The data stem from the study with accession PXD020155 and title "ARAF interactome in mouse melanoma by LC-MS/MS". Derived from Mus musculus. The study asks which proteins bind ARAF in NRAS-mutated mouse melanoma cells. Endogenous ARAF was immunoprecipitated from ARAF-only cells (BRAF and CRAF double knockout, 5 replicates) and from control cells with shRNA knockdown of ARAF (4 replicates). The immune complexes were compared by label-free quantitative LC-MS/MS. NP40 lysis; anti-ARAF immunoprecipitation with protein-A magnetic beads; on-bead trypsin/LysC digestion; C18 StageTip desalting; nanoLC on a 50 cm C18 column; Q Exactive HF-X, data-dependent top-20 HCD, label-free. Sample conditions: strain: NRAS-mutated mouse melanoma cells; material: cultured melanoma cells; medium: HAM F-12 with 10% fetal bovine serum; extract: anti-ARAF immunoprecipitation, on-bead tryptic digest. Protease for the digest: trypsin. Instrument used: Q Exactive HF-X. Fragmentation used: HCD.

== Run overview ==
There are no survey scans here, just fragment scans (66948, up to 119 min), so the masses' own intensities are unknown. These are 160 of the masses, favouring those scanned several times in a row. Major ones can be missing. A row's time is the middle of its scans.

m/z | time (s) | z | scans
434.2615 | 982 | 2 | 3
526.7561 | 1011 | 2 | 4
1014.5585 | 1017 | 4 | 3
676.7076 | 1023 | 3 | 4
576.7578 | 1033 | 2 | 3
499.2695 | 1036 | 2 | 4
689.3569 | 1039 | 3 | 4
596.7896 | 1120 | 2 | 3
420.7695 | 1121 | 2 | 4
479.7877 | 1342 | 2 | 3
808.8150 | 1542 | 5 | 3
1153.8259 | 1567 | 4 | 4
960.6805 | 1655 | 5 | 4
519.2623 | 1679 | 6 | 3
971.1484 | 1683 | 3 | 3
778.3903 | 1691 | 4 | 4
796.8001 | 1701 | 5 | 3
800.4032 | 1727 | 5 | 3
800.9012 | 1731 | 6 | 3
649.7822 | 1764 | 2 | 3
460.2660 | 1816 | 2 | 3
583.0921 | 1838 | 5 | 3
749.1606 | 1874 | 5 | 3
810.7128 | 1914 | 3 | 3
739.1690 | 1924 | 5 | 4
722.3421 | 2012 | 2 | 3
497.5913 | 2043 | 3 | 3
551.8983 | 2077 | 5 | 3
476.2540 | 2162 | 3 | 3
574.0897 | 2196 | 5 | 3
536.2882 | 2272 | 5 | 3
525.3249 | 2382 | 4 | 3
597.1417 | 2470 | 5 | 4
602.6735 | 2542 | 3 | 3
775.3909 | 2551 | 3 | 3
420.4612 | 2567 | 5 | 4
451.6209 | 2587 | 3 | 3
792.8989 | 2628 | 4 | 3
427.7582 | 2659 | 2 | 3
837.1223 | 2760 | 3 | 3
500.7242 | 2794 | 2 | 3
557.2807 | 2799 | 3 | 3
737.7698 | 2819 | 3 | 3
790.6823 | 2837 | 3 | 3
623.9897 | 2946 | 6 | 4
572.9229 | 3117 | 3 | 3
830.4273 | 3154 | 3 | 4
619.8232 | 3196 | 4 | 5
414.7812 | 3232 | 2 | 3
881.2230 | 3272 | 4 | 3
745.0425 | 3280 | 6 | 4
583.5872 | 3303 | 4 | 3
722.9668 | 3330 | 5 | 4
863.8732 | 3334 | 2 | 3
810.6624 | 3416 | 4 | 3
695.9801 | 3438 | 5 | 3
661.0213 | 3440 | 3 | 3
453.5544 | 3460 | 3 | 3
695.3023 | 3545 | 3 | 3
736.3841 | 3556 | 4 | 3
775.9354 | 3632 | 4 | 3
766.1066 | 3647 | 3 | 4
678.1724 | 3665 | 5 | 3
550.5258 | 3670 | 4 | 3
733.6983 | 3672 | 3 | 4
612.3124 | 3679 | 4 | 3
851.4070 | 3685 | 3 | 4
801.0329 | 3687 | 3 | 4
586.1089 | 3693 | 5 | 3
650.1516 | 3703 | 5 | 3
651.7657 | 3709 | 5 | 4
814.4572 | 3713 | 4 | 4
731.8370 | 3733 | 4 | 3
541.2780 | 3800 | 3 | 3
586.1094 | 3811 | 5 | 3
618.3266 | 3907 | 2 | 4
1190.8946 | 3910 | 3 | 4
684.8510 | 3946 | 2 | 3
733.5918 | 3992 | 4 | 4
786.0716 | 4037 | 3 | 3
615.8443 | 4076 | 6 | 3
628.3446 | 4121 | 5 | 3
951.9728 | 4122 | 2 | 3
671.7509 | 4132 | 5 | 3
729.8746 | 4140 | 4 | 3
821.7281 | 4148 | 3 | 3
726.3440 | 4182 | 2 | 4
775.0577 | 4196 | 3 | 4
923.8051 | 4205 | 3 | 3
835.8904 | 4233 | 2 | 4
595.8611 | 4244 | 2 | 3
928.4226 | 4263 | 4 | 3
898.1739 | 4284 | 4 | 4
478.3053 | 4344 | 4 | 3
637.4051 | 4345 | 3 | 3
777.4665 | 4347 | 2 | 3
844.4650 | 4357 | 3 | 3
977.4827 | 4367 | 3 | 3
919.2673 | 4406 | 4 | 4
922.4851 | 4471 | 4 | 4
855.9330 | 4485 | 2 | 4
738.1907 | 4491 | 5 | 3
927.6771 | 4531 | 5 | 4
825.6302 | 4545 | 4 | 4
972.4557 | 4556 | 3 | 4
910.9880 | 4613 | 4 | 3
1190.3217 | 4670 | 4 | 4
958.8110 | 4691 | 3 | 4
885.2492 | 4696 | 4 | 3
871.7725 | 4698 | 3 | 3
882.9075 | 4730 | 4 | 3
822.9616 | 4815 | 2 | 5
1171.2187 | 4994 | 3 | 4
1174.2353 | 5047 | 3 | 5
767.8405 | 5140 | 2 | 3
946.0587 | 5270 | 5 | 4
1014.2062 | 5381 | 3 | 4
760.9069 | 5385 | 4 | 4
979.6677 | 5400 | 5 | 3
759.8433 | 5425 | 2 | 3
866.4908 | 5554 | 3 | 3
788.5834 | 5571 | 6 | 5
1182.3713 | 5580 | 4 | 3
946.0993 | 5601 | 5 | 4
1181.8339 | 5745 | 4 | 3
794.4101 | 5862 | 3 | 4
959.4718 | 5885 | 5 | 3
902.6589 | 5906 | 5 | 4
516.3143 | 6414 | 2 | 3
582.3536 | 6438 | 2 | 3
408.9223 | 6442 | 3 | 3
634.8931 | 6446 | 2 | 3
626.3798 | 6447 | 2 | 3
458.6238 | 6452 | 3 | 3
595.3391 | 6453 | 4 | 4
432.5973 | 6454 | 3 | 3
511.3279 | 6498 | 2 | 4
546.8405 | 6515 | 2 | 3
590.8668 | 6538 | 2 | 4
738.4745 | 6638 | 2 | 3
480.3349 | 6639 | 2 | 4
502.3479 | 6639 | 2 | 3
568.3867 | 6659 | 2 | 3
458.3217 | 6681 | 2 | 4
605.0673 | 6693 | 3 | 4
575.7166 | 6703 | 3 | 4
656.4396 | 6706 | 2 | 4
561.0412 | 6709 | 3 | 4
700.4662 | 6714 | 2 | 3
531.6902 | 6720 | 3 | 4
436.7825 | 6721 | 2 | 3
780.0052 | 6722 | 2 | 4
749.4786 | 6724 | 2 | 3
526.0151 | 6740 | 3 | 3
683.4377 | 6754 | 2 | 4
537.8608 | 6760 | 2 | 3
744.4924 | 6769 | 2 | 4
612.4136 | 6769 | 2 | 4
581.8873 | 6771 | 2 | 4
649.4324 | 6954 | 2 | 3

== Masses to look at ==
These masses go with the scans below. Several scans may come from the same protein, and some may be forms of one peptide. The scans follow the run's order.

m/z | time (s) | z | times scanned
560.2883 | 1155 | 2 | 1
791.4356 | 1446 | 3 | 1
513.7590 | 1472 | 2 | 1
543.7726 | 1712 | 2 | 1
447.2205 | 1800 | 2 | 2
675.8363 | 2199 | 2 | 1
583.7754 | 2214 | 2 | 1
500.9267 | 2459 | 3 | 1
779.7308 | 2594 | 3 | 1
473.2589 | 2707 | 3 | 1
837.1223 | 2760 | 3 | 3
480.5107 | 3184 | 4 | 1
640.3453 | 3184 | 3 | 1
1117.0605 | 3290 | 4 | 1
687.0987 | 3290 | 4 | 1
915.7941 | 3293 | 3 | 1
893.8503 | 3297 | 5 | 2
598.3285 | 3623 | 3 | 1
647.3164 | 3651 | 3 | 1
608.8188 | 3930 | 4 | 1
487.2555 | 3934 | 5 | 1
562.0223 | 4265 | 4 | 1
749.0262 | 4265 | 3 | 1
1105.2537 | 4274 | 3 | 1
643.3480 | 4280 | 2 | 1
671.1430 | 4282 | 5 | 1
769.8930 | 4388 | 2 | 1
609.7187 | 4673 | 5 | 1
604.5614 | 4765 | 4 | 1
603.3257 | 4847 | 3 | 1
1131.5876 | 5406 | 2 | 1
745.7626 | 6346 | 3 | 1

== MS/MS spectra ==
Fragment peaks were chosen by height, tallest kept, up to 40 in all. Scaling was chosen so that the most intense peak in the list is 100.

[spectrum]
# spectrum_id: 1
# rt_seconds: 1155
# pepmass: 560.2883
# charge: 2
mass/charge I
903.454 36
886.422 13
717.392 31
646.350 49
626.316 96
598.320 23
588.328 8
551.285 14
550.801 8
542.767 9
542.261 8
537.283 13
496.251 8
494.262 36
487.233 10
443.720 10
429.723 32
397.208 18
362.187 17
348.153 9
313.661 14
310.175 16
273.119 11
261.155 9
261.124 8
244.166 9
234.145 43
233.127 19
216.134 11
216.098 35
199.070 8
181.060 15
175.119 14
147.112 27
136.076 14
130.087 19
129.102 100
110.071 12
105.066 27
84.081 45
Match: ANRFHPYSK
ID confidence: fairly high, 95%
Next best: none
From: Myelin expression factor 2 (Myef2, Q8C854)
Fragment ions: y1 (147.112) | y2 (234.145) | y3 (397.208) | y4 (494.262) | b5 (626.316) | b5²⁺ (313.661) | b6²⁺ (362.187) | b7 (886.422) | b7²⁺ (443.720) | b8²⁺ (487.233) | y1-H2O (129.102) | y1-NH3 (130.087) | y2-H2O (216.134) | a5 (598.320) | precursor-H2O²⁺ (551.285) | PYS internal (348.153) | immonium K-NH3 (84.081) | immonium H (110.071) | immonium Y (136.076)

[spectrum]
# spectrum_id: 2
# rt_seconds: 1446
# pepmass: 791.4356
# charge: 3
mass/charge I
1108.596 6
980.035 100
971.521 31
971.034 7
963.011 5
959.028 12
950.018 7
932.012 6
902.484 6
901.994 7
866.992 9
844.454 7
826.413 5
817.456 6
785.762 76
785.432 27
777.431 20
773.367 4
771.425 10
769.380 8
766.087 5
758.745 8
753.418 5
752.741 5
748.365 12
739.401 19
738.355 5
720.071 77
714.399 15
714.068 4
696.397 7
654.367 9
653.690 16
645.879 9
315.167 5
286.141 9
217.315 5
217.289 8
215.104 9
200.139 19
Match: VDAKPEVQSQPPRVREQRPR
ID confidence: fairly high, 90%
Next best: none
From: Ras GTPase-activating protein-binding protein 2 (G3bp2, P97379)
Fragment ions: y10²⁺ (645.879) | y12²⁺ (753.418) | y13²⁺ (817.456) | y14²⁺ (866.992) | y16²⁺ (980.035) | y17³⁺ (696.397) | y18³⁺ (720.071) | b2 (215.104) | b3 (286.141) | b7 (739.401) | y16-H2O²⁺ (971.034) | y16-NH3²⁺ (971.521) | precursor-H2O³⁺ (785.432) | precursor-NH3³⁺ (785.762) | AK internal (200.139) | DAK internal (315.167)

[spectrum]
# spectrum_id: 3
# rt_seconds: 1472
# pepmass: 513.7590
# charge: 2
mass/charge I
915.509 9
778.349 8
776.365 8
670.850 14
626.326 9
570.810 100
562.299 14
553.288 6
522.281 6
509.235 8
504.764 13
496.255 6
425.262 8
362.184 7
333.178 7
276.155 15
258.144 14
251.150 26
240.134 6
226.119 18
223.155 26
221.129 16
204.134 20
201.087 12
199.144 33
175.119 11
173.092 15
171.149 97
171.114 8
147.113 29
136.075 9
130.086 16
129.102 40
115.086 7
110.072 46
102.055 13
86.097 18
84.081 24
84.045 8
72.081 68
Match: HLEELEEK
ID confidence: high, 99%
Next best: none
From: Ras GTPase-activating protein-binding protein 2 (G3bp2, P97379)
Fragment ions: y1 (147.113) | y2 (276.155) | y6 (776.365) | b2 (251.150) | b4 (509.235) | y1-H2O (129.102) | y1-NH3 (130.086) | y2-H2O (258.144) | b3-H2O (362.184) | a2 (223.155) | immonium E-H2O (84.045) | immonium K-NH3 (84.081) | immonium L/I (86.097) | immonium E (102.055) | immonium H (110.072)

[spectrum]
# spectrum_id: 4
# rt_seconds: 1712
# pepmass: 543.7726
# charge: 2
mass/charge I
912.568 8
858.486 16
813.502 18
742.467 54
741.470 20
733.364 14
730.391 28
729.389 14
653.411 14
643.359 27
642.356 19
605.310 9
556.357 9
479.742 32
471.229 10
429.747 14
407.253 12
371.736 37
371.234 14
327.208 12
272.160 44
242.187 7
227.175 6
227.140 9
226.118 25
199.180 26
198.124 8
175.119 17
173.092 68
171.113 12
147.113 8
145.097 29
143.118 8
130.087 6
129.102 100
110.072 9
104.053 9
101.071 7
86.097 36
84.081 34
Match: GAPQQMEVAR
ID confidence: high, 99%
Next best: none
From: Far upstream element (FUSE) binding protein 3 (Fubp3, Q3TIX6)
Fragment ions: y1 (175.119) | y5 (605.310) | y6 (733.364) | y8²⁺ (479.742) | b3 (226.118) | y8-NH3²⁺ (471.229) | a2 (101.071) | a3 (198.124) | immonium M (104.053)

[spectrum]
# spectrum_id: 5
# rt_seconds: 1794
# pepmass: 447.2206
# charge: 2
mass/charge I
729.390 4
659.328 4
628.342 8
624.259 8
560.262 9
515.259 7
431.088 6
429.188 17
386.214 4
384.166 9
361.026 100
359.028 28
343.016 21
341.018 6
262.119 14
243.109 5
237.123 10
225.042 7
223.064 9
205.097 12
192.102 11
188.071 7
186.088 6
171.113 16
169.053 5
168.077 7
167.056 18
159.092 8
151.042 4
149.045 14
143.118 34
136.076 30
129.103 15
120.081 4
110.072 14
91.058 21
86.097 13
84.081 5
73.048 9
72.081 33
Match: GIVGGGMM(+15.99)R
ID confidence: low, 45%
Next best: GIVGGGM(+15.99)MR [low, 45%]
Too few site-determining ions to place the modification firmly.
From: Ras GTPase-activating protein-binding protein 2 (G3bp2, P97379)
Fragment ions, assuming the first: y6 (624.259) | b2 (171.113) | y6-CH4SO (560.262) | y7-CH4SO (659.328) | a2 (143.118) | immonium V (72.081) | immonium L/I (86.097)

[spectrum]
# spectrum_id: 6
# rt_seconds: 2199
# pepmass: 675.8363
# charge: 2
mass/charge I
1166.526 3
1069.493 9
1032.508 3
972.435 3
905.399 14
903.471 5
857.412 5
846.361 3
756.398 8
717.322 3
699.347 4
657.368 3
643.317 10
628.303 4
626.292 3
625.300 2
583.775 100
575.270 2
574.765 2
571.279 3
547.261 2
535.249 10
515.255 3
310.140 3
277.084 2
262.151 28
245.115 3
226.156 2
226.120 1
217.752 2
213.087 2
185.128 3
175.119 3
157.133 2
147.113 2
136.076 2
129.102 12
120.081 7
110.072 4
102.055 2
Match: IAPPDGTAGPPDSR
ID confidence: high, 99%
Next best: none
From: HECT domain E3 ubiquitin protein ligase 4 (Hectd4, E9Q2E4)
Fragment ions: y1 (175.119) | y2 (262.151) | y5 (571.279) | y6 (628.303) | y7 (699.347) | y9 (857.412) | y10 (972.435) | y11 (1069.493) | y11²⁺ (535.249) | y12²⁺ (583.775) | b2 (185.128) | y12-H2O²⁺ (574.765) | a2 (157.133) | PD internal (213.087) | AGP internal (226.120) | PPD internal (310.140) | y12-H2O²⁺ isotope (575.270)
Further peaks fit a co-eluting peptide: KPM(+15.99)SQEEM(+15.99)EFIQRGGPE (3+), giving b2 (226.156) | y2 (245.115) | y5 (515.255) | y6 (643.317) | b6 (717.322) | y7 (756.398) | b7 (846.361) | y8 (903.471) | y9 (1032.508)

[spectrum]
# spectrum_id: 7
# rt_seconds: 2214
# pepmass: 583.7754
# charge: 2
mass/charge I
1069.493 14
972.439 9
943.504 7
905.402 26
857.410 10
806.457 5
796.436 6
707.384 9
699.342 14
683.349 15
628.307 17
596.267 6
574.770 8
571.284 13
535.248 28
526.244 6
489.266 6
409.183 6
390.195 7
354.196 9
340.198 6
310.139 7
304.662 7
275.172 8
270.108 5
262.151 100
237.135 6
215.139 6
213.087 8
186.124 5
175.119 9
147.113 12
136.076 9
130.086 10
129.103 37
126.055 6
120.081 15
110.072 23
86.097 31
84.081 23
Against scan 6, this peptide measures about 184.12 Da lighter. The peaks in common include scan 6's y2, y5, y6, y7, y9, y10, y11 and y11²⁺.
Match: PPDGTAGPPDSR
ID confidence: high, 99%
Next best: none
From: HECT domain E3 ubiquitin protein ligase 4 (Hectd4, E9Q2E4)
Fragment ions: y1 (175.119) | y2 (262.151) | y5 (571.284) | y6 (628.307) | y7 (699.342) | y9 (857.410) | y10 (972.439) | y11 (1069.493) | y11²⁺ (535.248) | b3 (310.139) | b7 (596.267) | b10 (905.402) | y11-H2O²⁺ (526.244) | precursor-H2O²⁺ (574.770) | PD internal (213.087) | PDG internal (270.108)

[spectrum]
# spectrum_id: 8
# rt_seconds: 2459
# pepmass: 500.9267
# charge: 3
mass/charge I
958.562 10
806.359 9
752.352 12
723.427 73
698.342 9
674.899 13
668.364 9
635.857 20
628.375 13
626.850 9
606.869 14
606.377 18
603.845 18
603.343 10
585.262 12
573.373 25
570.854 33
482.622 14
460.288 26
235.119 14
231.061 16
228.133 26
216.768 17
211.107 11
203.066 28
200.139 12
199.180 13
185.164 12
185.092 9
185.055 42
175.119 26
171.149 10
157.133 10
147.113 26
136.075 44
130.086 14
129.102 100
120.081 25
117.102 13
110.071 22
Match: ASASAQPAALSAEQAK
ID confidence: low, 60%
Next best: KKDFEYSQLQSK [very low, 5%]
More than one sequence is compatible with the scan.
From: Protein C10 (Grcc10, O35127), if the peptide is right
Fragment ions, assuming the first: y1 (147.113) | y1-H2O (129.102) | y1-NH3 (130.086) | y2-H2O (200.139)

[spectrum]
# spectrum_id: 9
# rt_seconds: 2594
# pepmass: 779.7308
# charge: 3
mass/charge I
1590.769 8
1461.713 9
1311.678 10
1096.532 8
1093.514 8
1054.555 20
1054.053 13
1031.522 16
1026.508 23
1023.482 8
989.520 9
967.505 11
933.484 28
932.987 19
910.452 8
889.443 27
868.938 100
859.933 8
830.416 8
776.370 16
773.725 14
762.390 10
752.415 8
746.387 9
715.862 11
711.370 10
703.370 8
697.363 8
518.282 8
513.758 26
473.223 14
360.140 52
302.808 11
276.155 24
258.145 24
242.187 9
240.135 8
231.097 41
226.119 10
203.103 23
Match: TEELKPQVEEKHLEELEEK
ID confidence: high, 99%
Next best: none
From: Ras GTPase-activating protein-binding protein 2 (G3bp2, P97379)
Fragment ions: y2 (276.155) | y3²⁺ (203.103) | y4 (518.282) | y6 (776.370) | y7 (889.443) | y8 (1026.508) | y8²⁺ (513.758) | y14²⁺ (868.938) | y15²⁺ (932.987) | y16²⁺ (989.520) | y17²⁺ (1054.053) | b2 (231.097) | b3 (360.140) | b4 (473.223) | b11 (1311.678) | b15²⁺ (910.452) | b17²⁺ (1031.522) | y2-H2O (258.145) | y14-H2O²⁺ (859.933) | b12-H2O²⁺ (715.862) | precursor-H2O³⁺ (773.725) | PQ internal (226.119) | LK internal (242.187) | PQVEEK internal (711.370) | y15²⁺ isotope (933.484) | y17²⁺ isotope (1054.555)

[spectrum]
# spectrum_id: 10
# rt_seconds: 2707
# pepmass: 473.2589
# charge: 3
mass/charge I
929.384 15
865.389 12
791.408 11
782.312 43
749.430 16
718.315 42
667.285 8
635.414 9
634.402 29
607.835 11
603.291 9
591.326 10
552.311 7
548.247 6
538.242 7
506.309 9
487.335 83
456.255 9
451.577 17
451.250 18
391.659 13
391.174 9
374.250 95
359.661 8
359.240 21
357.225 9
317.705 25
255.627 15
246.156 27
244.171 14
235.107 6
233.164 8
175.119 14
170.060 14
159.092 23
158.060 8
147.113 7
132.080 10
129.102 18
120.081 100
Match: WQAIKDLMREK
ID confidence: fairly high, 90%
Next best: none
From: Myelin expression factor 2 (Myef2, Q8C854)
Fragment ions: y1 (147.113) | y6 (791.408) | y9²⁺ (552.311) | y1-H2O (129.102) | y7-H2O²⁺ (451.250) | y10-NH3²⁺ (607.835) | immonium W (159.092)
Further peaks fit a co-eluting peptide: SM(+15.99)RFEDFLARK (3+), giving y3 (374.250) | b3 (391.174) | y4 (487.335) | b4 (538.242) | y5 (634.402) | b5 (667.285) | y6 (749.430) | b6 (782.312) | b7 (929.384)

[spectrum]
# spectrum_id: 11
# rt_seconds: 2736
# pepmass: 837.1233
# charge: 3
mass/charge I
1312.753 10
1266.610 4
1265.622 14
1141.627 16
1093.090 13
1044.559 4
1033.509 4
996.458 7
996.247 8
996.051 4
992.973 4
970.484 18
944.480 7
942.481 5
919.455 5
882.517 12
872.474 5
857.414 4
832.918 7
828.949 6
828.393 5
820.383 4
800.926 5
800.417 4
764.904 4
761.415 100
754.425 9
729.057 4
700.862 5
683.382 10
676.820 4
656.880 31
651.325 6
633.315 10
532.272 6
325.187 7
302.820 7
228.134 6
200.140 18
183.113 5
Match: NLPPSGTVSSSGIPPHVKAPVSQPR
ID confidence: fairly high, 90%
Next best: none
From: Ras GTPase-activating protein-binding protein 2 (G3bp2, P97379)
Fragment ions: y6 (683.382) | y7 (754.425) | y8 (882.517) | y12 (1312.753) | y12²⁺ (656.880) | y16²⁺ (828.949) | y17²⁺ (872.474) | y21²⁺ (1044.559) | y22²⁺ (1093.090) | y23²⁺ (1141.627) | y23³⁺ (761.415) | b2 (228.134) | b3 (325.187) | b16²⁺ (764.904) | a2 (200.140)

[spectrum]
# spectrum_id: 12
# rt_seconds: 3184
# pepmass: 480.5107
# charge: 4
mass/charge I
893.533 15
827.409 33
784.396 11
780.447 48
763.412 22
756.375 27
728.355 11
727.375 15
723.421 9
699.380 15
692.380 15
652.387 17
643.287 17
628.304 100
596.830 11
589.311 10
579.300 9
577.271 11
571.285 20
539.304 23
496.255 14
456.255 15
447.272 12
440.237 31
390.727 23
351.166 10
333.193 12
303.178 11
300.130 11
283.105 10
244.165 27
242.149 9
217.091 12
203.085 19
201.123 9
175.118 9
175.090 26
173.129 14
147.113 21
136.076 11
Match: RALDDGVGNQLGALVHQR
ID confidence: high, 99%
Next best: none
From: Far upstream element (FUSE) binding protein 3 (Fubp3, Q3TIX6)
Fragment ions: y1 (175.118) | y2 (303.178) | y3 (440.237) | y4 (539.304) | y5 (652.387) | y6 (723.421) | y7 (780.447) | y7²⁺ (390.727) | y8 (893.533) | y8²⁺ (447.272) | y11²⁺ (596.830) | b4 (456.255) | b5 (571.285) | b6 (628.304) | b7 (727.375) | b8 (784.396) | y7-NH3 (763.412) | a7 (699.380) | QL internal (242.149) | GNQ internal (300.130)

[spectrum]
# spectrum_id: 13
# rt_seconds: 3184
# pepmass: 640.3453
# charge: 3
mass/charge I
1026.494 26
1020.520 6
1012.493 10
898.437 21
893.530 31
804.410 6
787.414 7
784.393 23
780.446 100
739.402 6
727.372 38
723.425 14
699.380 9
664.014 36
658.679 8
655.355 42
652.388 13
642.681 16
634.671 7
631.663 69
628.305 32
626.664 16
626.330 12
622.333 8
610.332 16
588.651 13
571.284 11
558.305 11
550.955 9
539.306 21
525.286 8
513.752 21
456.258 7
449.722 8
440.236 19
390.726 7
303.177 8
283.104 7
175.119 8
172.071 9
The same neutral mass as scan 12, in a different charge state and at about the same time. Recurring here: scan 12's y2, y3, y4, y5, y6, y7, y7²⁺ and y8.
Match: RALDDGVGNQLGALVHQR
ID confidence: high, 99%
Next best: none
From: Far upstream element (FUSE) binding protein 3 (Fubp3, Q3TIX6)
Fragment ions: y1 (175.119) | y2 (303.177) | y3 (440.236) | y4 (539.306) | y5 (652.388) | y6 (723.425) | y7 (780.446) | y7²⁺ (390.726) | y8 (893.530) | b4 (456.258) | b5 (571.284) | b6 (628.305) | b7 (727.372) | b8 (784.393) | b9 (898.437) | b9²⁺ (449.722) | b10 (1026.494) | b10²⁺ (513.752) | a7 (699.380) | precursor-NH3³⁺ (634.671) | GN internal (172.071)

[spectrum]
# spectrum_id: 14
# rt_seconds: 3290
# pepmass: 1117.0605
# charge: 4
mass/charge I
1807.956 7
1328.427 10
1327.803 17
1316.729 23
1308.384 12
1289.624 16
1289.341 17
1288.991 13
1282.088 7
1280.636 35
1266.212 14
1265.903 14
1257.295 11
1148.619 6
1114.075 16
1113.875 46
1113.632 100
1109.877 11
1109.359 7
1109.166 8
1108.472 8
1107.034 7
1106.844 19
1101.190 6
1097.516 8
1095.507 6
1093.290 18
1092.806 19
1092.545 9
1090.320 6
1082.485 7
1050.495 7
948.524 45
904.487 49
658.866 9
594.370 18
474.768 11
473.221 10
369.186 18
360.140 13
Match: TEELKPQVEEKHLEELEEKS(+79.97)ATPPPAEPASLPQEPPKPR
ID confidence: very low, 30%
Next best: TEELKPQVEEKHLEELEEKSAT(+79.97)PPPAEPASLPQEPPKPR [very low, 20%]
Too few site-determining ions to place the modification firmly.
From: a variant or close relative of Ras GTPase-activating protein-binding protein 2 (G3bp2, P97379), if the peptide is right
Fragment ions, assuming the first: y5 (594.370) | y8 (948.524) | y8²⁺ (474.768) | y12 (1316.729) | y12²⁺ (658.866) | y17 (1807.956) | y17²⁺ (904.487) | y34³⁺ (1288.991) | b3 (360.140) | b4 (473.221) | b27³⁺ (1050.495) | b22-H3PO4²⁺ (1280.636) | precursor-H3PO4⁴⁺ (1092.545)

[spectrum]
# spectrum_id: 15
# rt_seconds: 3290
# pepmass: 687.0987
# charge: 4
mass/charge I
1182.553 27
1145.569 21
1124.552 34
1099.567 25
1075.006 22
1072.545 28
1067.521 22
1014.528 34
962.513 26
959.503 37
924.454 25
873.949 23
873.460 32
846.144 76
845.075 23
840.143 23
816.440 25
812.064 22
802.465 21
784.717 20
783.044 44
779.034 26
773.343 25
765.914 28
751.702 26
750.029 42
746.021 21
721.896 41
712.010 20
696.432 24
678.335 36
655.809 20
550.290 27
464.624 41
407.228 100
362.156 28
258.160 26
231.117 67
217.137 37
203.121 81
Match: MVMIQDGPQNTGADKPLRITGDPYK
ID confidence: fairly high, 90%
Next best: none
From: Far upstream element-binding protein 1 (Fubp1, Q91WJ8)
Fragment ions: y3 (407.228) | y14²⁺ (765.914) | y15²⁺ (816.440) | y16²⁺ (873.460) | y19²⁺ (1014.528) | b2 (231.117) | b3 (362.156) | a2 (203.121)

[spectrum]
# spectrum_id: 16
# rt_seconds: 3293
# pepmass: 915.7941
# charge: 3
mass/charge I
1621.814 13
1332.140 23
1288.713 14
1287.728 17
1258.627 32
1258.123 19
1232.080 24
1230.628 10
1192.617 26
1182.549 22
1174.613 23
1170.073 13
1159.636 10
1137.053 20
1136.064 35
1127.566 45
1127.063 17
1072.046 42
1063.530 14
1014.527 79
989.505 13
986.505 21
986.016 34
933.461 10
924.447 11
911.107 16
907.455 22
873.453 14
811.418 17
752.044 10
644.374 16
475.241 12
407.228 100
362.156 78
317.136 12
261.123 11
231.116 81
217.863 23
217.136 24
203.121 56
The same neutral mass as scan 15, in a different charge state and at about the same time. The peaks in common include that scan's b2, b3, y3, y16²⁺ and y19²⁺.
Match: MVMIQDGPQNTGADKPLRITGDPYK
ID confidence: fairly high, 90%
Next best: none
From: Far upstream element-binding protein 1 (Fubp1, Q91WJ8)
Fragment ions: y3 (407.228) | y10 (1159.636) | y11 (1287.728) | y11²⁺ (644.374) | y16²⁺ (873.453) | y18²⁺ (986.016) | y19²⁺ (1014.527) | y20²⁺ (1072.046) | y21²⁺ (1136.064) | y22²⁺ (1192.617) | y23²⁺ (1258.123) | b2 (231.116) | b3 (362.156) | b4 (475.241) | b22²⁺ (1170.073) | y20-NH3²⁺ (1063.530) | y21-H2O²⁺ (1127.063) | y21-NH3²⁺ (1127.566) | a2 (203.121) | PY internal (261.123) | y23²⁺ isotope (1258.627)

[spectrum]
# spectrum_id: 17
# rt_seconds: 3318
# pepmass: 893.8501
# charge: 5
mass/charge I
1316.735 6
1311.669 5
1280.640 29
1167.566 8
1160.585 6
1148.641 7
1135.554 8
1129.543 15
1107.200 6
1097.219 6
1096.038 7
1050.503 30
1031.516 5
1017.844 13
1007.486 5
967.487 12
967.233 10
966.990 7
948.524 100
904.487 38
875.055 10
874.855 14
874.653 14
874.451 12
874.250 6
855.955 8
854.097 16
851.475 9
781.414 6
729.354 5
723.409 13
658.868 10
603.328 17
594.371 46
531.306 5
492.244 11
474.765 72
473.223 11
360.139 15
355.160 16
Match: TEELKPQVEEKHLEELEEKS(+79.97)ATPPPAEPASLPQEPPKPR
ID confidence: low, 50%
Next best: TEELKPQVEEKHLEELEEKSAT(+79.97)PPPAEPASLPQEPPKPR [very low, 35%]
Too few site-determining ions to place the modification firmly.
From: a variant or close relative of Ras GTPase-activating protein-binding protein 2 (G3bp2, P97379)
Fragment ions, assuming the first: y5 (594.371) | y6 (723.409) | y7 (851.475) | y8 (948.524) | y8²⁺ (474.765) | y9²⁺ (531.306) | y10 (1148.641) | y12 (1316.735) | y12²⁺ (658.868) | y16²⁺ (855.955) | y17²⁺ (904.487) | y17³⁺ (603.328) | b3 (360.139) | b4 (473.223) | b11 (1311.669) | b13²⁺ (781.414) | b16²⁺ (966.990) | b17²⁺ (1031.516) | b18²⁺ (1096.038) | b26³⁺ (1007.486) | b27³⁺ (1050.503) | b22-H3PO4²⁺ (1280.640) | precursor-H3PO4⁵⁺ (874.250) | PQE internal (355.160) | PPPAE internal (492.244) | precursor-H3PO4⁵⁺ isotope (874.451) | precursor-H3PO4⁵⁺ 2nd isotope (874.653) | precursor-H3PO4⁵⁺ 3rd isotope (874.855) | b16²⁺ isotope (967.487)

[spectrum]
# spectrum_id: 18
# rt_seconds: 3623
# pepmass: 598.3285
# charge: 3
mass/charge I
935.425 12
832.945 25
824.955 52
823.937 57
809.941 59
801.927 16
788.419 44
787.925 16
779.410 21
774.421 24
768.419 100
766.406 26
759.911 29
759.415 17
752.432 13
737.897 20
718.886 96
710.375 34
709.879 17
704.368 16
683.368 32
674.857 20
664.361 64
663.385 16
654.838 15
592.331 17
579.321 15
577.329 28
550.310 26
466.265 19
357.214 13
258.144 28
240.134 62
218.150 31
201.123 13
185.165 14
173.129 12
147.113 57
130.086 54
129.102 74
Match: GSLVAPDRLRFDFTAK
ID confidence: high, 99%
Next best: none
From: Alanine--tRNA ligase, cytoplasmic (Aars1, Q8BGQ7)
Fragment ions: y1 (147.113) | y2 (218.150) | y4 (466.265) | y9²⁺ (577.329) | y11²⁺ (683.368) | y12²⁺ (718.886) | y13²⁺ (768.419) | y14²⁺ (824.955) | y14³⁺ (550.310) | y15³⁺ (579.321) | b3 (258.144) | b4 (357.214) | b12²⁺ (664.361) | b13²⁺ (737.897) | b14²⁺ (788.419) | b15²⁺ (823.937) | y1-H2O (129.102) | y1-NH3 (130.086) | y2-NH3 (201.123) | y11-NH3²⁺ (674.857) | y12-H2O²⁺ (709.879) | y12-NH3²⁺ (710.375) | y13-H2O²⁺ (759.415) | y13-NH3²⁺ (759.911) | b3-H2O (240.134) | b8-NH3 (779.410) | precursor-H2O³⁺ (592.331)

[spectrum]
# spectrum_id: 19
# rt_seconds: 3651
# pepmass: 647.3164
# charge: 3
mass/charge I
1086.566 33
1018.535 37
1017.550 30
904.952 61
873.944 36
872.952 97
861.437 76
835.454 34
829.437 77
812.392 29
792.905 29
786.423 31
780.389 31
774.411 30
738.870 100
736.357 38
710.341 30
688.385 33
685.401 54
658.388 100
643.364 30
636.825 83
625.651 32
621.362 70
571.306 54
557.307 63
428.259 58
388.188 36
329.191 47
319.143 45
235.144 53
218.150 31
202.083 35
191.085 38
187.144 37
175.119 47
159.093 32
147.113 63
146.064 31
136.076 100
Match: MSSSFDRM(+15.99)GPGIGAILER
ID confidence: fairly high, 90%
Next best: none
From: Myelin expression factor 2 (Myef2, Q8C854)
Fragment ions: y1 (175.119) | y6 (658.388) | y14²⁺ (774.411) | y16²⁺ (861.437) | y17²⁺ (904.952) | y16-CH4SO²⁺ (829.437) | y17-CH4SO²⁺ (872.952) | a2 (191.085)
Further peaks fit a co-eluting peptide: NSNM(+15.99)GFWDDAVKEVGPR (3+), giving b2 (202.083) | y3 (329.191) | y4 (428.259) | y5 (557.307) | y6 (685.401)

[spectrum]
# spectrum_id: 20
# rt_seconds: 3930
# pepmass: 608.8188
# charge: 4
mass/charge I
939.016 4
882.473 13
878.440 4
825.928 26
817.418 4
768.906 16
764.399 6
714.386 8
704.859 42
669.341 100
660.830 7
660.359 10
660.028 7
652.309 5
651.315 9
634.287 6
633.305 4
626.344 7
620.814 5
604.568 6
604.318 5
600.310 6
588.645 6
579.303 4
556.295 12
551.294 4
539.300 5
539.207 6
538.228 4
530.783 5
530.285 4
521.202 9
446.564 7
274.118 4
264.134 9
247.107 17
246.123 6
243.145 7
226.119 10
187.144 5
Match: QYYTLLNKAPEYLHRFYGR
ID confidence: high, 99%
Next best: none
From: Ras GTPase-activating protein-binding protein 2 (G3bp2, P97379)
Fragment ions: y8²⁺ (556.295) | y9²⁺ (620.814) | y10²⁺ (669.341) | y10³⁺ (446.564) | y11²⁺ (704.859) | y12²⁺ (768.906) | y13²⁺ (825.928) | y14²⁺ (882.473) | y14³⁺ (588.645) | y15²⁺ (939.016) | y15³⁺ (626.344) | y16³⁺ (660.028) | y17³⁺ (714.386) | y10-NH3²⁺ (660.830) | y13-NH3²⁺ (817.418) | b2-H2O (274.118) | b4-H2O (538.228) | b5-H2O (651.315) | b6-H2O (764.399) | b7-H2O (878.440) | a2 (264.134) | precursor-H2O⁴⁺ (604.318) | precursor-NH3⁴⁺ (604.568) | NK internal (243.145) | y16³⁺ isotope (660.359)

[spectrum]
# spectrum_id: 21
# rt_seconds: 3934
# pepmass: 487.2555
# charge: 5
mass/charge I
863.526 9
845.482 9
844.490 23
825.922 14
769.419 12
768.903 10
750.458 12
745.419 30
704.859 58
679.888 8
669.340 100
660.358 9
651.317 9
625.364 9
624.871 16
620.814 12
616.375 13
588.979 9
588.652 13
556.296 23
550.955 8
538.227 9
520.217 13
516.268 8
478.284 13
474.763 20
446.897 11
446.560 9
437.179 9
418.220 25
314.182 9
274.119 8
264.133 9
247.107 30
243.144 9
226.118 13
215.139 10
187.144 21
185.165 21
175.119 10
The same neutral mass as scan 20, in a different charge state and at about the same time. Shared peaks include that scan's y8²⁺, y9²⁺, y10²⁺, y10³⁺, y11²⁺, y12²⁺, y13²⁺ and y14³⁺.
Match: QYYTLLNKAPEYLHRFYGR
ID confidence: high, 99%
Next best: none
From: Ras GTPase-activating protein-binding protein 2 (G3bp2, P97379)
Fragment ions: y1 (175.119) | y6²⁺ (418.220) | y7²⁺ (474.763) | y8²⁺ (556.296) | y9²⁺ (620.814) | y10²⁺ (669.340) | y10³⁺ (446.560) | y11²⁺ (704.859) | y12²⁺ (768.903) | y13²⁺ (825.922) | y13³⁺ (550.955) | y14³⁺ (588.652) | b2-H2O (274.119) | b3-H2O (437.179) | b4-H2O (538.227) | b5-H2O (651.317) | a2 (264.133) | TL-CO internal (187.144) | TL internal (215.139) | NK internal (243.144) | NKA internal (314.182) | y10³⁺ isotope (446.897)

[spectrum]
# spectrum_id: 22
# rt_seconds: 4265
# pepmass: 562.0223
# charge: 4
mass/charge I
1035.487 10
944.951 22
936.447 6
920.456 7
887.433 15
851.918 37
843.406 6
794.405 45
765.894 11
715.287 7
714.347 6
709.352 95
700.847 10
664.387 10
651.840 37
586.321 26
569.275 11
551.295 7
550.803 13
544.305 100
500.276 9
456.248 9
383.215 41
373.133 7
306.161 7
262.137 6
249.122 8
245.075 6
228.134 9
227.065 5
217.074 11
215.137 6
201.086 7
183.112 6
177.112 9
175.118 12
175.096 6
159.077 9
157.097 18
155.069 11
Match: VGAEDADGIDMAYRVLADHAR
ID confidence: high, 99%
Next best: none
From: Alanine--tRNA ligase, cytoplasmic (Aars1, Q8BGQ7)
Fragment ions: y1 (175.118) | y3 (383.215) | y5 (569.275) | y9²⁺ (550.803) | y10²⁺ (586.321) | y11²⁺ (651.840) | y12²⁺ (709.352) | y13²⁺ (765.894) | y14²⁺ (794.405) | y15²⁺ (851.918) | y16²⁺ (887.433) | y17²⁺ (944.951) | b2 (157.097) | b3 (228.134) | b8 (715.287) | y15-NH3²⁺ (843.406) | AE internal (201.086) | ED-H2O internal (227.065) | ED internal (245.075) | GAED internal (373.133)

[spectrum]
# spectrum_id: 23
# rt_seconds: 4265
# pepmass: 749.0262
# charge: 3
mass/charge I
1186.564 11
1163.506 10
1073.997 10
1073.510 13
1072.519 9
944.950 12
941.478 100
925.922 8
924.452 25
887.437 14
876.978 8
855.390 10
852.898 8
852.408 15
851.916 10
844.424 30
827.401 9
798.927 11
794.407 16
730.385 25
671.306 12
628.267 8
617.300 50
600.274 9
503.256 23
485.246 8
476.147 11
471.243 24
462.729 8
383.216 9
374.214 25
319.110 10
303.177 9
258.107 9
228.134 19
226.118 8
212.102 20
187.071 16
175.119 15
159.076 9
The same neutral mass as scan 22, at another charge and at about the same time. Shared peaks include that scan's b3, y1, y3, y14²⁺, y15²⁺, y16²⁺ and y17²⁺.
Match: VGAEDADGIDMAYRVLADHAR
ID confidence: fairly high, 90%
Next best: none
From: Alanine--tRNA ligase, cytoplasmic (Aars1, Q8BGQ7)
Fragment ions: y1 (175.119) | y3 (383.216) | y14²⁺ (794.407) | y15²⁺ (851.916) | y16²⁺ (887.437) | y17²⁺ (944.950) | y20²⁺ (1073.510) | b3 (228.134)

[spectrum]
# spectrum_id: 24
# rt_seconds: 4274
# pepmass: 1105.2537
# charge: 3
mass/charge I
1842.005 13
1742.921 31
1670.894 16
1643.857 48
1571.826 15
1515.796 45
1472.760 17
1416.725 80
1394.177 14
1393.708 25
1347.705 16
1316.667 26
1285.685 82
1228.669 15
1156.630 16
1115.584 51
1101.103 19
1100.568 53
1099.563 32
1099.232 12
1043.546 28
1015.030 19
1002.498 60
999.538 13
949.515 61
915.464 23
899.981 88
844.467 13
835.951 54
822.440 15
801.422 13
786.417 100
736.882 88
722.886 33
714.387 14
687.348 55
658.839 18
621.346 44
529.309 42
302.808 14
Match: IRHVDAHATLSDGVVVQVMGLLSNSGQPERK
ID confidence: high, 99%
Next best: none
From: Ras GTPase-activating protein-binding protein 2 (G3bp2, P97379)
Fragment ions: y4 (529.309) | y6 (714.387) | y7 (801.422) | y8 (915.464) | y9 (1002.498) | y10 (1115.584) | y11 (1228.669) | y12 (1285.685) | y13 (1416.725) | y14 (1515.796) | y15 (1643.857) | y16 (1742.921) | y17 (1842.005) | y19²⁺ (999.538) | y21²⁺ (1100.568) | b5 (621.346) | b12 (1316.667) | b12²⁺ (658.839) | b13²⁺ (687.348) | b14 (1472.760) | b14²⁺ (736.882) | b15 (1571.826) | b15²⁺ (786.417) | b16 (1670.894) | b16²⁺ (835.951) | b17²⁺ (899.981) | b18²⁺ (949.515) | b19²⁺ (1015.030) | b20²⁺ (1043.546) | b22²⁺ (1156.630)

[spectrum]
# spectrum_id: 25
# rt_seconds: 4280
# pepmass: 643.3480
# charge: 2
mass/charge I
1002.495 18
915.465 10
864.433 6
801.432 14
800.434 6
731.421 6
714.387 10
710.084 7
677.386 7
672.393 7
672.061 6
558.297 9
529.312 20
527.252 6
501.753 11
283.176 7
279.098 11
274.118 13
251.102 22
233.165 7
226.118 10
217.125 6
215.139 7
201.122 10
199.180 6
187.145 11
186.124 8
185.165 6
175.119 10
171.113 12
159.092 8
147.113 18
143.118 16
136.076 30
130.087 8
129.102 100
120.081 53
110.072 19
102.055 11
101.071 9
Relative to scan 24, the neutral mass is about 2028.06 Da lighter. Shared peaks include scan 24's y4, y6, y7, y8 and y9.
Match: GLLSNSGQPERK
ID confidence: high, 99%
Next best: none
From: Ras GTPase-activating protein-binding protein 2 (G3bp2, P97379)
Fragment ions: y1 (147.113) | y4 (529.312) | y6 (714.387) | y7 (801.432) | y8 (915.465) | y9 (1002.495) | y9²⁺ (501.753) | y10²⁺ (558.297) | b2 (171.113) | y1-H2O (129.102) | y1-NH3 (130.087) | a2 (143.118) | immonium Q (101.071) | immonium E (102.055)

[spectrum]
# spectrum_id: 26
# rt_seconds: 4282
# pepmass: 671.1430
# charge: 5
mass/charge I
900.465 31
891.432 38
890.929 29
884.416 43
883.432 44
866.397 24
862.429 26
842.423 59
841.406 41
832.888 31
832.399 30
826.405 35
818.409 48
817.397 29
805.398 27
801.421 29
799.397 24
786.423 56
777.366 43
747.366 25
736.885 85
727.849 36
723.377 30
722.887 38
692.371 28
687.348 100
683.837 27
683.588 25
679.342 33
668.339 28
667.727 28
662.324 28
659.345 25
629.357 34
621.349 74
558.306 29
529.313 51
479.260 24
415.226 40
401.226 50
Match: not identified

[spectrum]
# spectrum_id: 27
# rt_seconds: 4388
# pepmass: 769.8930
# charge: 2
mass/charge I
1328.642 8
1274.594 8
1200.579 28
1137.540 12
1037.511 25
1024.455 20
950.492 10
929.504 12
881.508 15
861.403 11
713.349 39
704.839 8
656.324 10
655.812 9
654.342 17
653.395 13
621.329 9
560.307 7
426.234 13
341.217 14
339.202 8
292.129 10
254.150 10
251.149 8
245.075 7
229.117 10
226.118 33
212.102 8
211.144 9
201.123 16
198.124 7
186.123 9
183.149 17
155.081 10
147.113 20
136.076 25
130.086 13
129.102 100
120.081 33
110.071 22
Match: LPQYSSLETMLEK
ID confidence: high, 99%
Next best: none
From: HECT domain E3 ubiquitin protein ligase 4 (Hectd4, E9Q2E4)
Fragment ions: y1 (147.113) | y5 (621.329) | y8 (950.492) | y9 (1037.511) | y10 (1200.579) | y11 (1328.642) | y12²⁺ (713.349) | b2 (211.144) | b3 (339.202) | y1-H2O (129.102) | y1-NH3 (130.086) | y11-H2O²⁺ (655.812) | y12-NH3²⁺ (704.839) | a2 (183.149) | immonium Y (136.076)

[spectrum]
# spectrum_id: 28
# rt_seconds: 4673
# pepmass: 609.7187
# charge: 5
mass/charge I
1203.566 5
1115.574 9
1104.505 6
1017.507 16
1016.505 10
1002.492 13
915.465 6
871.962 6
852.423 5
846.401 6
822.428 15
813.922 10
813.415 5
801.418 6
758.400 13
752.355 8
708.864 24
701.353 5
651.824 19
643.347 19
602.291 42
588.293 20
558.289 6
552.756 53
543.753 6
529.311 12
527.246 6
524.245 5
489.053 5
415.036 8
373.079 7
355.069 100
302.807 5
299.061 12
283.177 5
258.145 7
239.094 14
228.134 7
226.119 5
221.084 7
Against scan 24, this peptide measures about 269.18 Da lighter. Recurring here: scan 24's y4, y7, y8, y9 and y10. Shifted by that mass, divided by the ion's charge: that scan's b12²⁺ to 524.245 (b10²⁺ here), b13²⁺ to 552.756 (b11²⁺ here), b14 to 1203.566 (b12 here), b14²⁺ to 602.291 (b12²⁺ here), b15²⁺ to 651.824 (b13²⁺ here).
Match: HVDAHATLSDGVVVQVMGLLSNSGQPERK
ID confidence: fairly high, 90%
Next best: none
From: Ras GTPase-activating protein-binding protein 2 (G3bp2, P97379)
Fragment ions: y4 (529.311) | y7 (801.418) | y8 (915.465) | y9 (1002.492) | y10 (1115.574) | y10²⁺ (558.289) | y12²⁺ (643.347) | y13²⁺ (708.864) | y14²⁺ (758.400) | y15²⁺ (822.428) | y16²⁺ (871.962) | b10²⁺ (524.245) | b11 (1104.505) | b11²⁺ (552.756) | b12 (1203.566) | b12²⁺ (602.291) | b13²⁺ (651.824) | b14²⁺ (701.353) | y15-H2O²⁺ (813.415) | y15-NH3²⁺ (813.922) | b11-H2O²⁺ (543.753) | QP internal (226.119) | VQ internal (228.134)

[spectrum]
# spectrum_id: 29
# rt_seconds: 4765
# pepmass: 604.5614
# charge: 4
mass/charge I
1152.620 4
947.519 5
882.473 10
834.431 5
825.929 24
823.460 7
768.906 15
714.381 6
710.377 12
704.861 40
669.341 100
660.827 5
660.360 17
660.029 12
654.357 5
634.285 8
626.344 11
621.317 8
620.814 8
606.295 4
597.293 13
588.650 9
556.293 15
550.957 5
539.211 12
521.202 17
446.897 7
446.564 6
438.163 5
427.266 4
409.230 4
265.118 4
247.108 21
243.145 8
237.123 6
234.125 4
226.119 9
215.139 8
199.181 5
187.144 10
Against scan 21, this peptide measures about 17.02 Da lighter. Recurring here: scan 21's y9²⁺, y10²⁺, y10³⁺, y11²⁺, y12²⁺, y13²⁺, y13³⁺ and y14³⁺.
Match: (-17.03)-QYYTLLNKAPEYLHRFYGR
ID confidence: high, 99%
Next best: none
From: Ras GTPase-activating protein-binding protein 2 (G3bp2, P97379)
Fragment ions: y8²⁺ (556.293) | y9²⁺ (620.814) | y10²⁺ (669.341) | y10³⁺ (446.564) | y11²⁺ (704.861) | y12²⁺ (768.906) | y13²⁺ (825.929) | y13³⁺ (550.957) | y14²⁺ (882.473) | y14³⁺ (588.650) | y15³⁺ (626.344) | y16³⁺ (660.029) | y17³⁺ (714.381) | b3 (438.163) | b4 (539.211) | y10-NH3²⁺ (660.827) | b4-H2O (521.202) | b5-H2O (634.285) | a2 (247.108) | TL-CO internal (187.144) | TL internal (215.139) | YT-CO internal (237.123) | NK internal (243.145) | YT internal (265.118) | LNKA internal (427.266) | y10³⁺ isotope (446.897) | y9²⁺ isotope (621.317) | y16³⁺ isotope (660.360)

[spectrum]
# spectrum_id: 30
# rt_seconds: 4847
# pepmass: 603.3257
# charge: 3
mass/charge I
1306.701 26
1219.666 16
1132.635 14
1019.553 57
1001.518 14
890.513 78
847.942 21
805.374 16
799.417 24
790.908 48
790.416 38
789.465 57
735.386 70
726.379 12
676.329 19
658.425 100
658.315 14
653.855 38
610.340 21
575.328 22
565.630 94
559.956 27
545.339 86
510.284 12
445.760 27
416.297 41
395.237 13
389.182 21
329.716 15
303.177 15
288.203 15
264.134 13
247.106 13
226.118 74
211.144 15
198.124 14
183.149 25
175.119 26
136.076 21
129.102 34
Against scan 27, the neutral mass is about 269.18 Da heavier. The peaks in common include scan 27's b2. Shifted by that mass, divided by the ion's charge: scan 27's y1 to 416.297 (y3 here), y5 to 890.513 (y7 here), y8 to 1219.666 (y10 here), y9 to 1306.701 (y11 here), y12²⁺ to 847.942 (y14²⁺ here).
Match: LPQYSSLETMLEKLR
ID confidence: high, 99%
Next best: none
From: HECT domain E3 ubiquitin protein ligase 4 (Hectd4, E9Q2E4)
Fragment ions: y1 (175.119) | y2 (288.203) | y3 (416.297) | y4 (545.339) | y5 (658.425) | y5²⁺ (329.716) | y6 (789.465) | y6²⁺ (395.237) | y7 (890.513) | y7²⁺ (445.760) | y8 (1019.553) | y8²⁺ (510.284) | y9 (1132.635) | y10 (1219.666) | y10²⁺ (610.340) | y11 (1306.701) | y11²⁺ (653.855) | y12²⁺ (735.386) | y13²⁺ (799.417) | y14²⁺ (847.942) | y14³⁺ (565.630) | b2 (211.144) | b6 (676.329) | y12-H2O²⁺ (726.379) | y13-H2O²⁺ (790.416) | y13-NH3²⁺ (790.908) | b6-H2O (658.315) | a2 (183.149) | PQ-CO internal (198.124) | PQ internal (226.118) | PQY internal (389.182) | immonium Y (136.076)

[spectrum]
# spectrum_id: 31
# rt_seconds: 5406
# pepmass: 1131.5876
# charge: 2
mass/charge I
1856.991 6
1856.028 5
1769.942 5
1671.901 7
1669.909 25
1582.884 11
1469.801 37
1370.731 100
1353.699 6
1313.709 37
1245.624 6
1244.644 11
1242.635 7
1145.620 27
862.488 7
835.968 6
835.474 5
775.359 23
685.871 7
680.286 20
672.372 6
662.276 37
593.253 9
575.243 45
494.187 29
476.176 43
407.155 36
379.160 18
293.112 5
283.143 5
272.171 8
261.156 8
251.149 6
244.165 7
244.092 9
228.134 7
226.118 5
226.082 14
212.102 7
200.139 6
Match: (+42.01)-SNYSVSLVGPAPWGFRLQGGK
ID confidence: high, 99%
Next best: none
From: PDZ and LIM domain protein 5 (Pdlim5, Q8CI51)
Fragment ions: y3 (261.156) | y8 (862.488) | y10 (1145.620) | y12 (1313.709) | y13 (1370.731) | y13²⁺ (685.871) | y14 (1469.801) | y15 (1582.884) | y16 (1669.909) | y18 (1856.028) | b2 (244.092) | b3 (407.155) | b4 (494.187) | b5 (593.253) | b6 (680.286) | y13-NH3 (1353.699) | b2-H2O (226.082) | b4-H2O (476.176) | b5-H2O (575.243) | b6-H2O (662.276) | b7-H2O (775.359) | a3 (379.160) | GPA internal (226.118)

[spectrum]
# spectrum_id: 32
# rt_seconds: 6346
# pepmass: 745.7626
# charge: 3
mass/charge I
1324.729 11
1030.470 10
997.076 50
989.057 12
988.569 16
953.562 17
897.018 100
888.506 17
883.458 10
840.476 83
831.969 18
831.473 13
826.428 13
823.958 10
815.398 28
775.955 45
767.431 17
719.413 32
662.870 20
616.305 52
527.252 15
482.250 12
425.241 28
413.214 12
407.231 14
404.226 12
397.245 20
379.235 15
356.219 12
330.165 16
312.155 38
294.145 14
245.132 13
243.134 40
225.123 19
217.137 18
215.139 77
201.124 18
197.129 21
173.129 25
Match: ELSILELLNTLLRTVNHEK
ID confidence: high, 99%
Next best: none
From: Myb-binding protein 1A (Mybbp1a, Q7TPV4)
Fragment ions: y3 (413.214) | y4 (527.252) | y11 (1324.729) | y11²⁺ (662.870) | y12²⁺ (719.413) | y13²⁺ (775.955) | y14²⁺ (840.476) | y15²⁺ (897.018) | y16²⁺ (953.562) | y17²⁺ (997.076) | b2 (243.134) | b3 (330.165) | y14-H2O²⁺ (831.473) | y14-NH3²⁺ (831.969) | y15-NH3²⁺ (888.506) | y17-NH3²⁺ (988.569) | b2-H2O (225.123) | b3-H2O (312.155) | b4-H2O (425.241) | a2 (215.139) | LS-CO internal (173.129) | LS internal (201.124) | ILE internal (356.219)

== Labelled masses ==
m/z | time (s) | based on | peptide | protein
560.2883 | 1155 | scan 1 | ANRFHPYSK | Myef2
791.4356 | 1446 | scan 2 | VDAKPEVQSQPPRVREQRPR | G3bp2
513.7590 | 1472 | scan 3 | HLEELEEK | G3bp2
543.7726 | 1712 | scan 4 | GAPQQMEVAR | Fubp3
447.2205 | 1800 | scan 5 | GIVGGGMM(+15.99)R (site uncertain) | G3bp2
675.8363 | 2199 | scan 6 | IAPPDGTAGPPDSR | Hectd4
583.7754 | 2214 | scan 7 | PPDGTAGPPDSR | Hectd4
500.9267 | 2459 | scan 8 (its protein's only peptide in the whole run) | ASASAQPAALSAEQAK (uncertain) | Grcc10, if the peptide is right (rests on one peptide)
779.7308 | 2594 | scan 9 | TEELKPQVEEKHLEELEEK | G3bp2
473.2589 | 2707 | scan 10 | WQAIKDLMREK | Myef2
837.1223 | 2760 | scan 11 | NLPPSGTVSSSGIPPHVKAPVSQPR | G3bp2
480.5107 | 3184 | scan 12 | RALDDGVGNQLGALVHQR | Fubp3
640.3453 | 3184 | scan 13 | RALDDGVGNQLGALVHQR | Fubp3
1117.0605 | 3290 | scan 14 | TEELKPQVEEKHLEELEEKS(+79.97)ATPPPAEPASLPQEPPKPR (only a guess) | a variant or close relative of G3bp2, if the peptide is right
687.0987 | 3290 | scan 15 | MVMIQDGPQNTGADKPLRITGDPYK | Fubp1
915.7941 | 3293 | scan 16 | MVMIQDGPQNTGADKPLRITGDPYK | Fubp1
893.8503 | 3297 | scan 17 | TEELKPQVEEKHLEELEEKS(+79.97)ATPPPAEPASLPQEPPKPR (site uncertain) | a variant or close relative of G3bp2
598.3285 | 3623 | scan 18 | GSLVAPDRLRFDFTAK | Aars1
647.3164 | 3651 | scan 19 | MSSSFDRM(+15.99)GPGIGAILER | Myef2
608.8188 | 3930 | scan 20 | QYYTLLNKAPEYLHRFYGR | G3bp2
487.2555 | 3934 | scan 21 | QYYTLLNKAPEYLHRFYGR | G3bp2
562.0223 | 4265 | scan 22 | VGAEDADGIDMAYRVLADHAR | Aars1
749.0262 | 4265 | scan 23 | VGAEDADGIDMAYRVLADHAR | Aars1
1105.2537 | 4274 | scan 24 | IRHVDAHATLSDGVVVQVMGLLSNSGQPERK | G3bp2
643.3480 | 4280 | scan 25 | GLLSNSGQPERK | G3bp2
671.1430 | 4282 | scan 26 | unlabelled | -
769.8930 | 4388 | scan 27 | LPQYSSLETMLEK | Hectd4
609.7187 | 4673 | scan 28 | HVDAHATLSDGVVVQVMGLLSNSGQPERK | G3bp2
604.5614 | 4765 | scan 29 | (-17.03)-QYYTLLNKAPEYLHRFYGR | G3bp2
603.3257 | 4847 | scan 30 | LPQYSSLETMLEKLR | Hectd4
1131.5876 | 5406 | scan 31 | (+42.01)-SNYSVSLVGPAPWGFRLQGGK | Pdlim5
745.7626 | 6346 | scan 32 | ELSILELLNTLLRTVNHEK | Mybbp1a

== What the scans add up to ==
- Scans 1, 10 and 19: 3 peptides of Myelin expression factor 2 (Myef2, Q8C854). These scans cover residues 68-76, 104-114 and 471-488 of its 591 residues.
- Scans 2, 3, 5, 9, 11, 17, 20, 21, 24, 25, 28 and 29: 10 peptides of Ras GTPase-activating protein-binding protein 2 (G3bp2, P97379) or of its close relatives. Scan 14 may belong here too.
- Scans 4, 12 and 13: 2 peptides of Far upstream element (FUSE) binding protein 3 (Fubp3, Q3TIX6). These scans cover residues 58-75 and 409-418 of its 575 residues.
- Scans 6, 7, 27 and 30: 4 peptides of HECT domain E3 ubiquitin protein ligase 4 (Hectd4, E9Q2E4). These scans cover residues 4366-4379 and 4392-4406 of its 4418 residues.
- Scans 18, 22 and 23: 2 peptides of Alanine--tRNA ligase, cytoplasmic (Aars1, Q8BGQ7). These scans cover residues 283-303 and 626-641 of its 968 residues.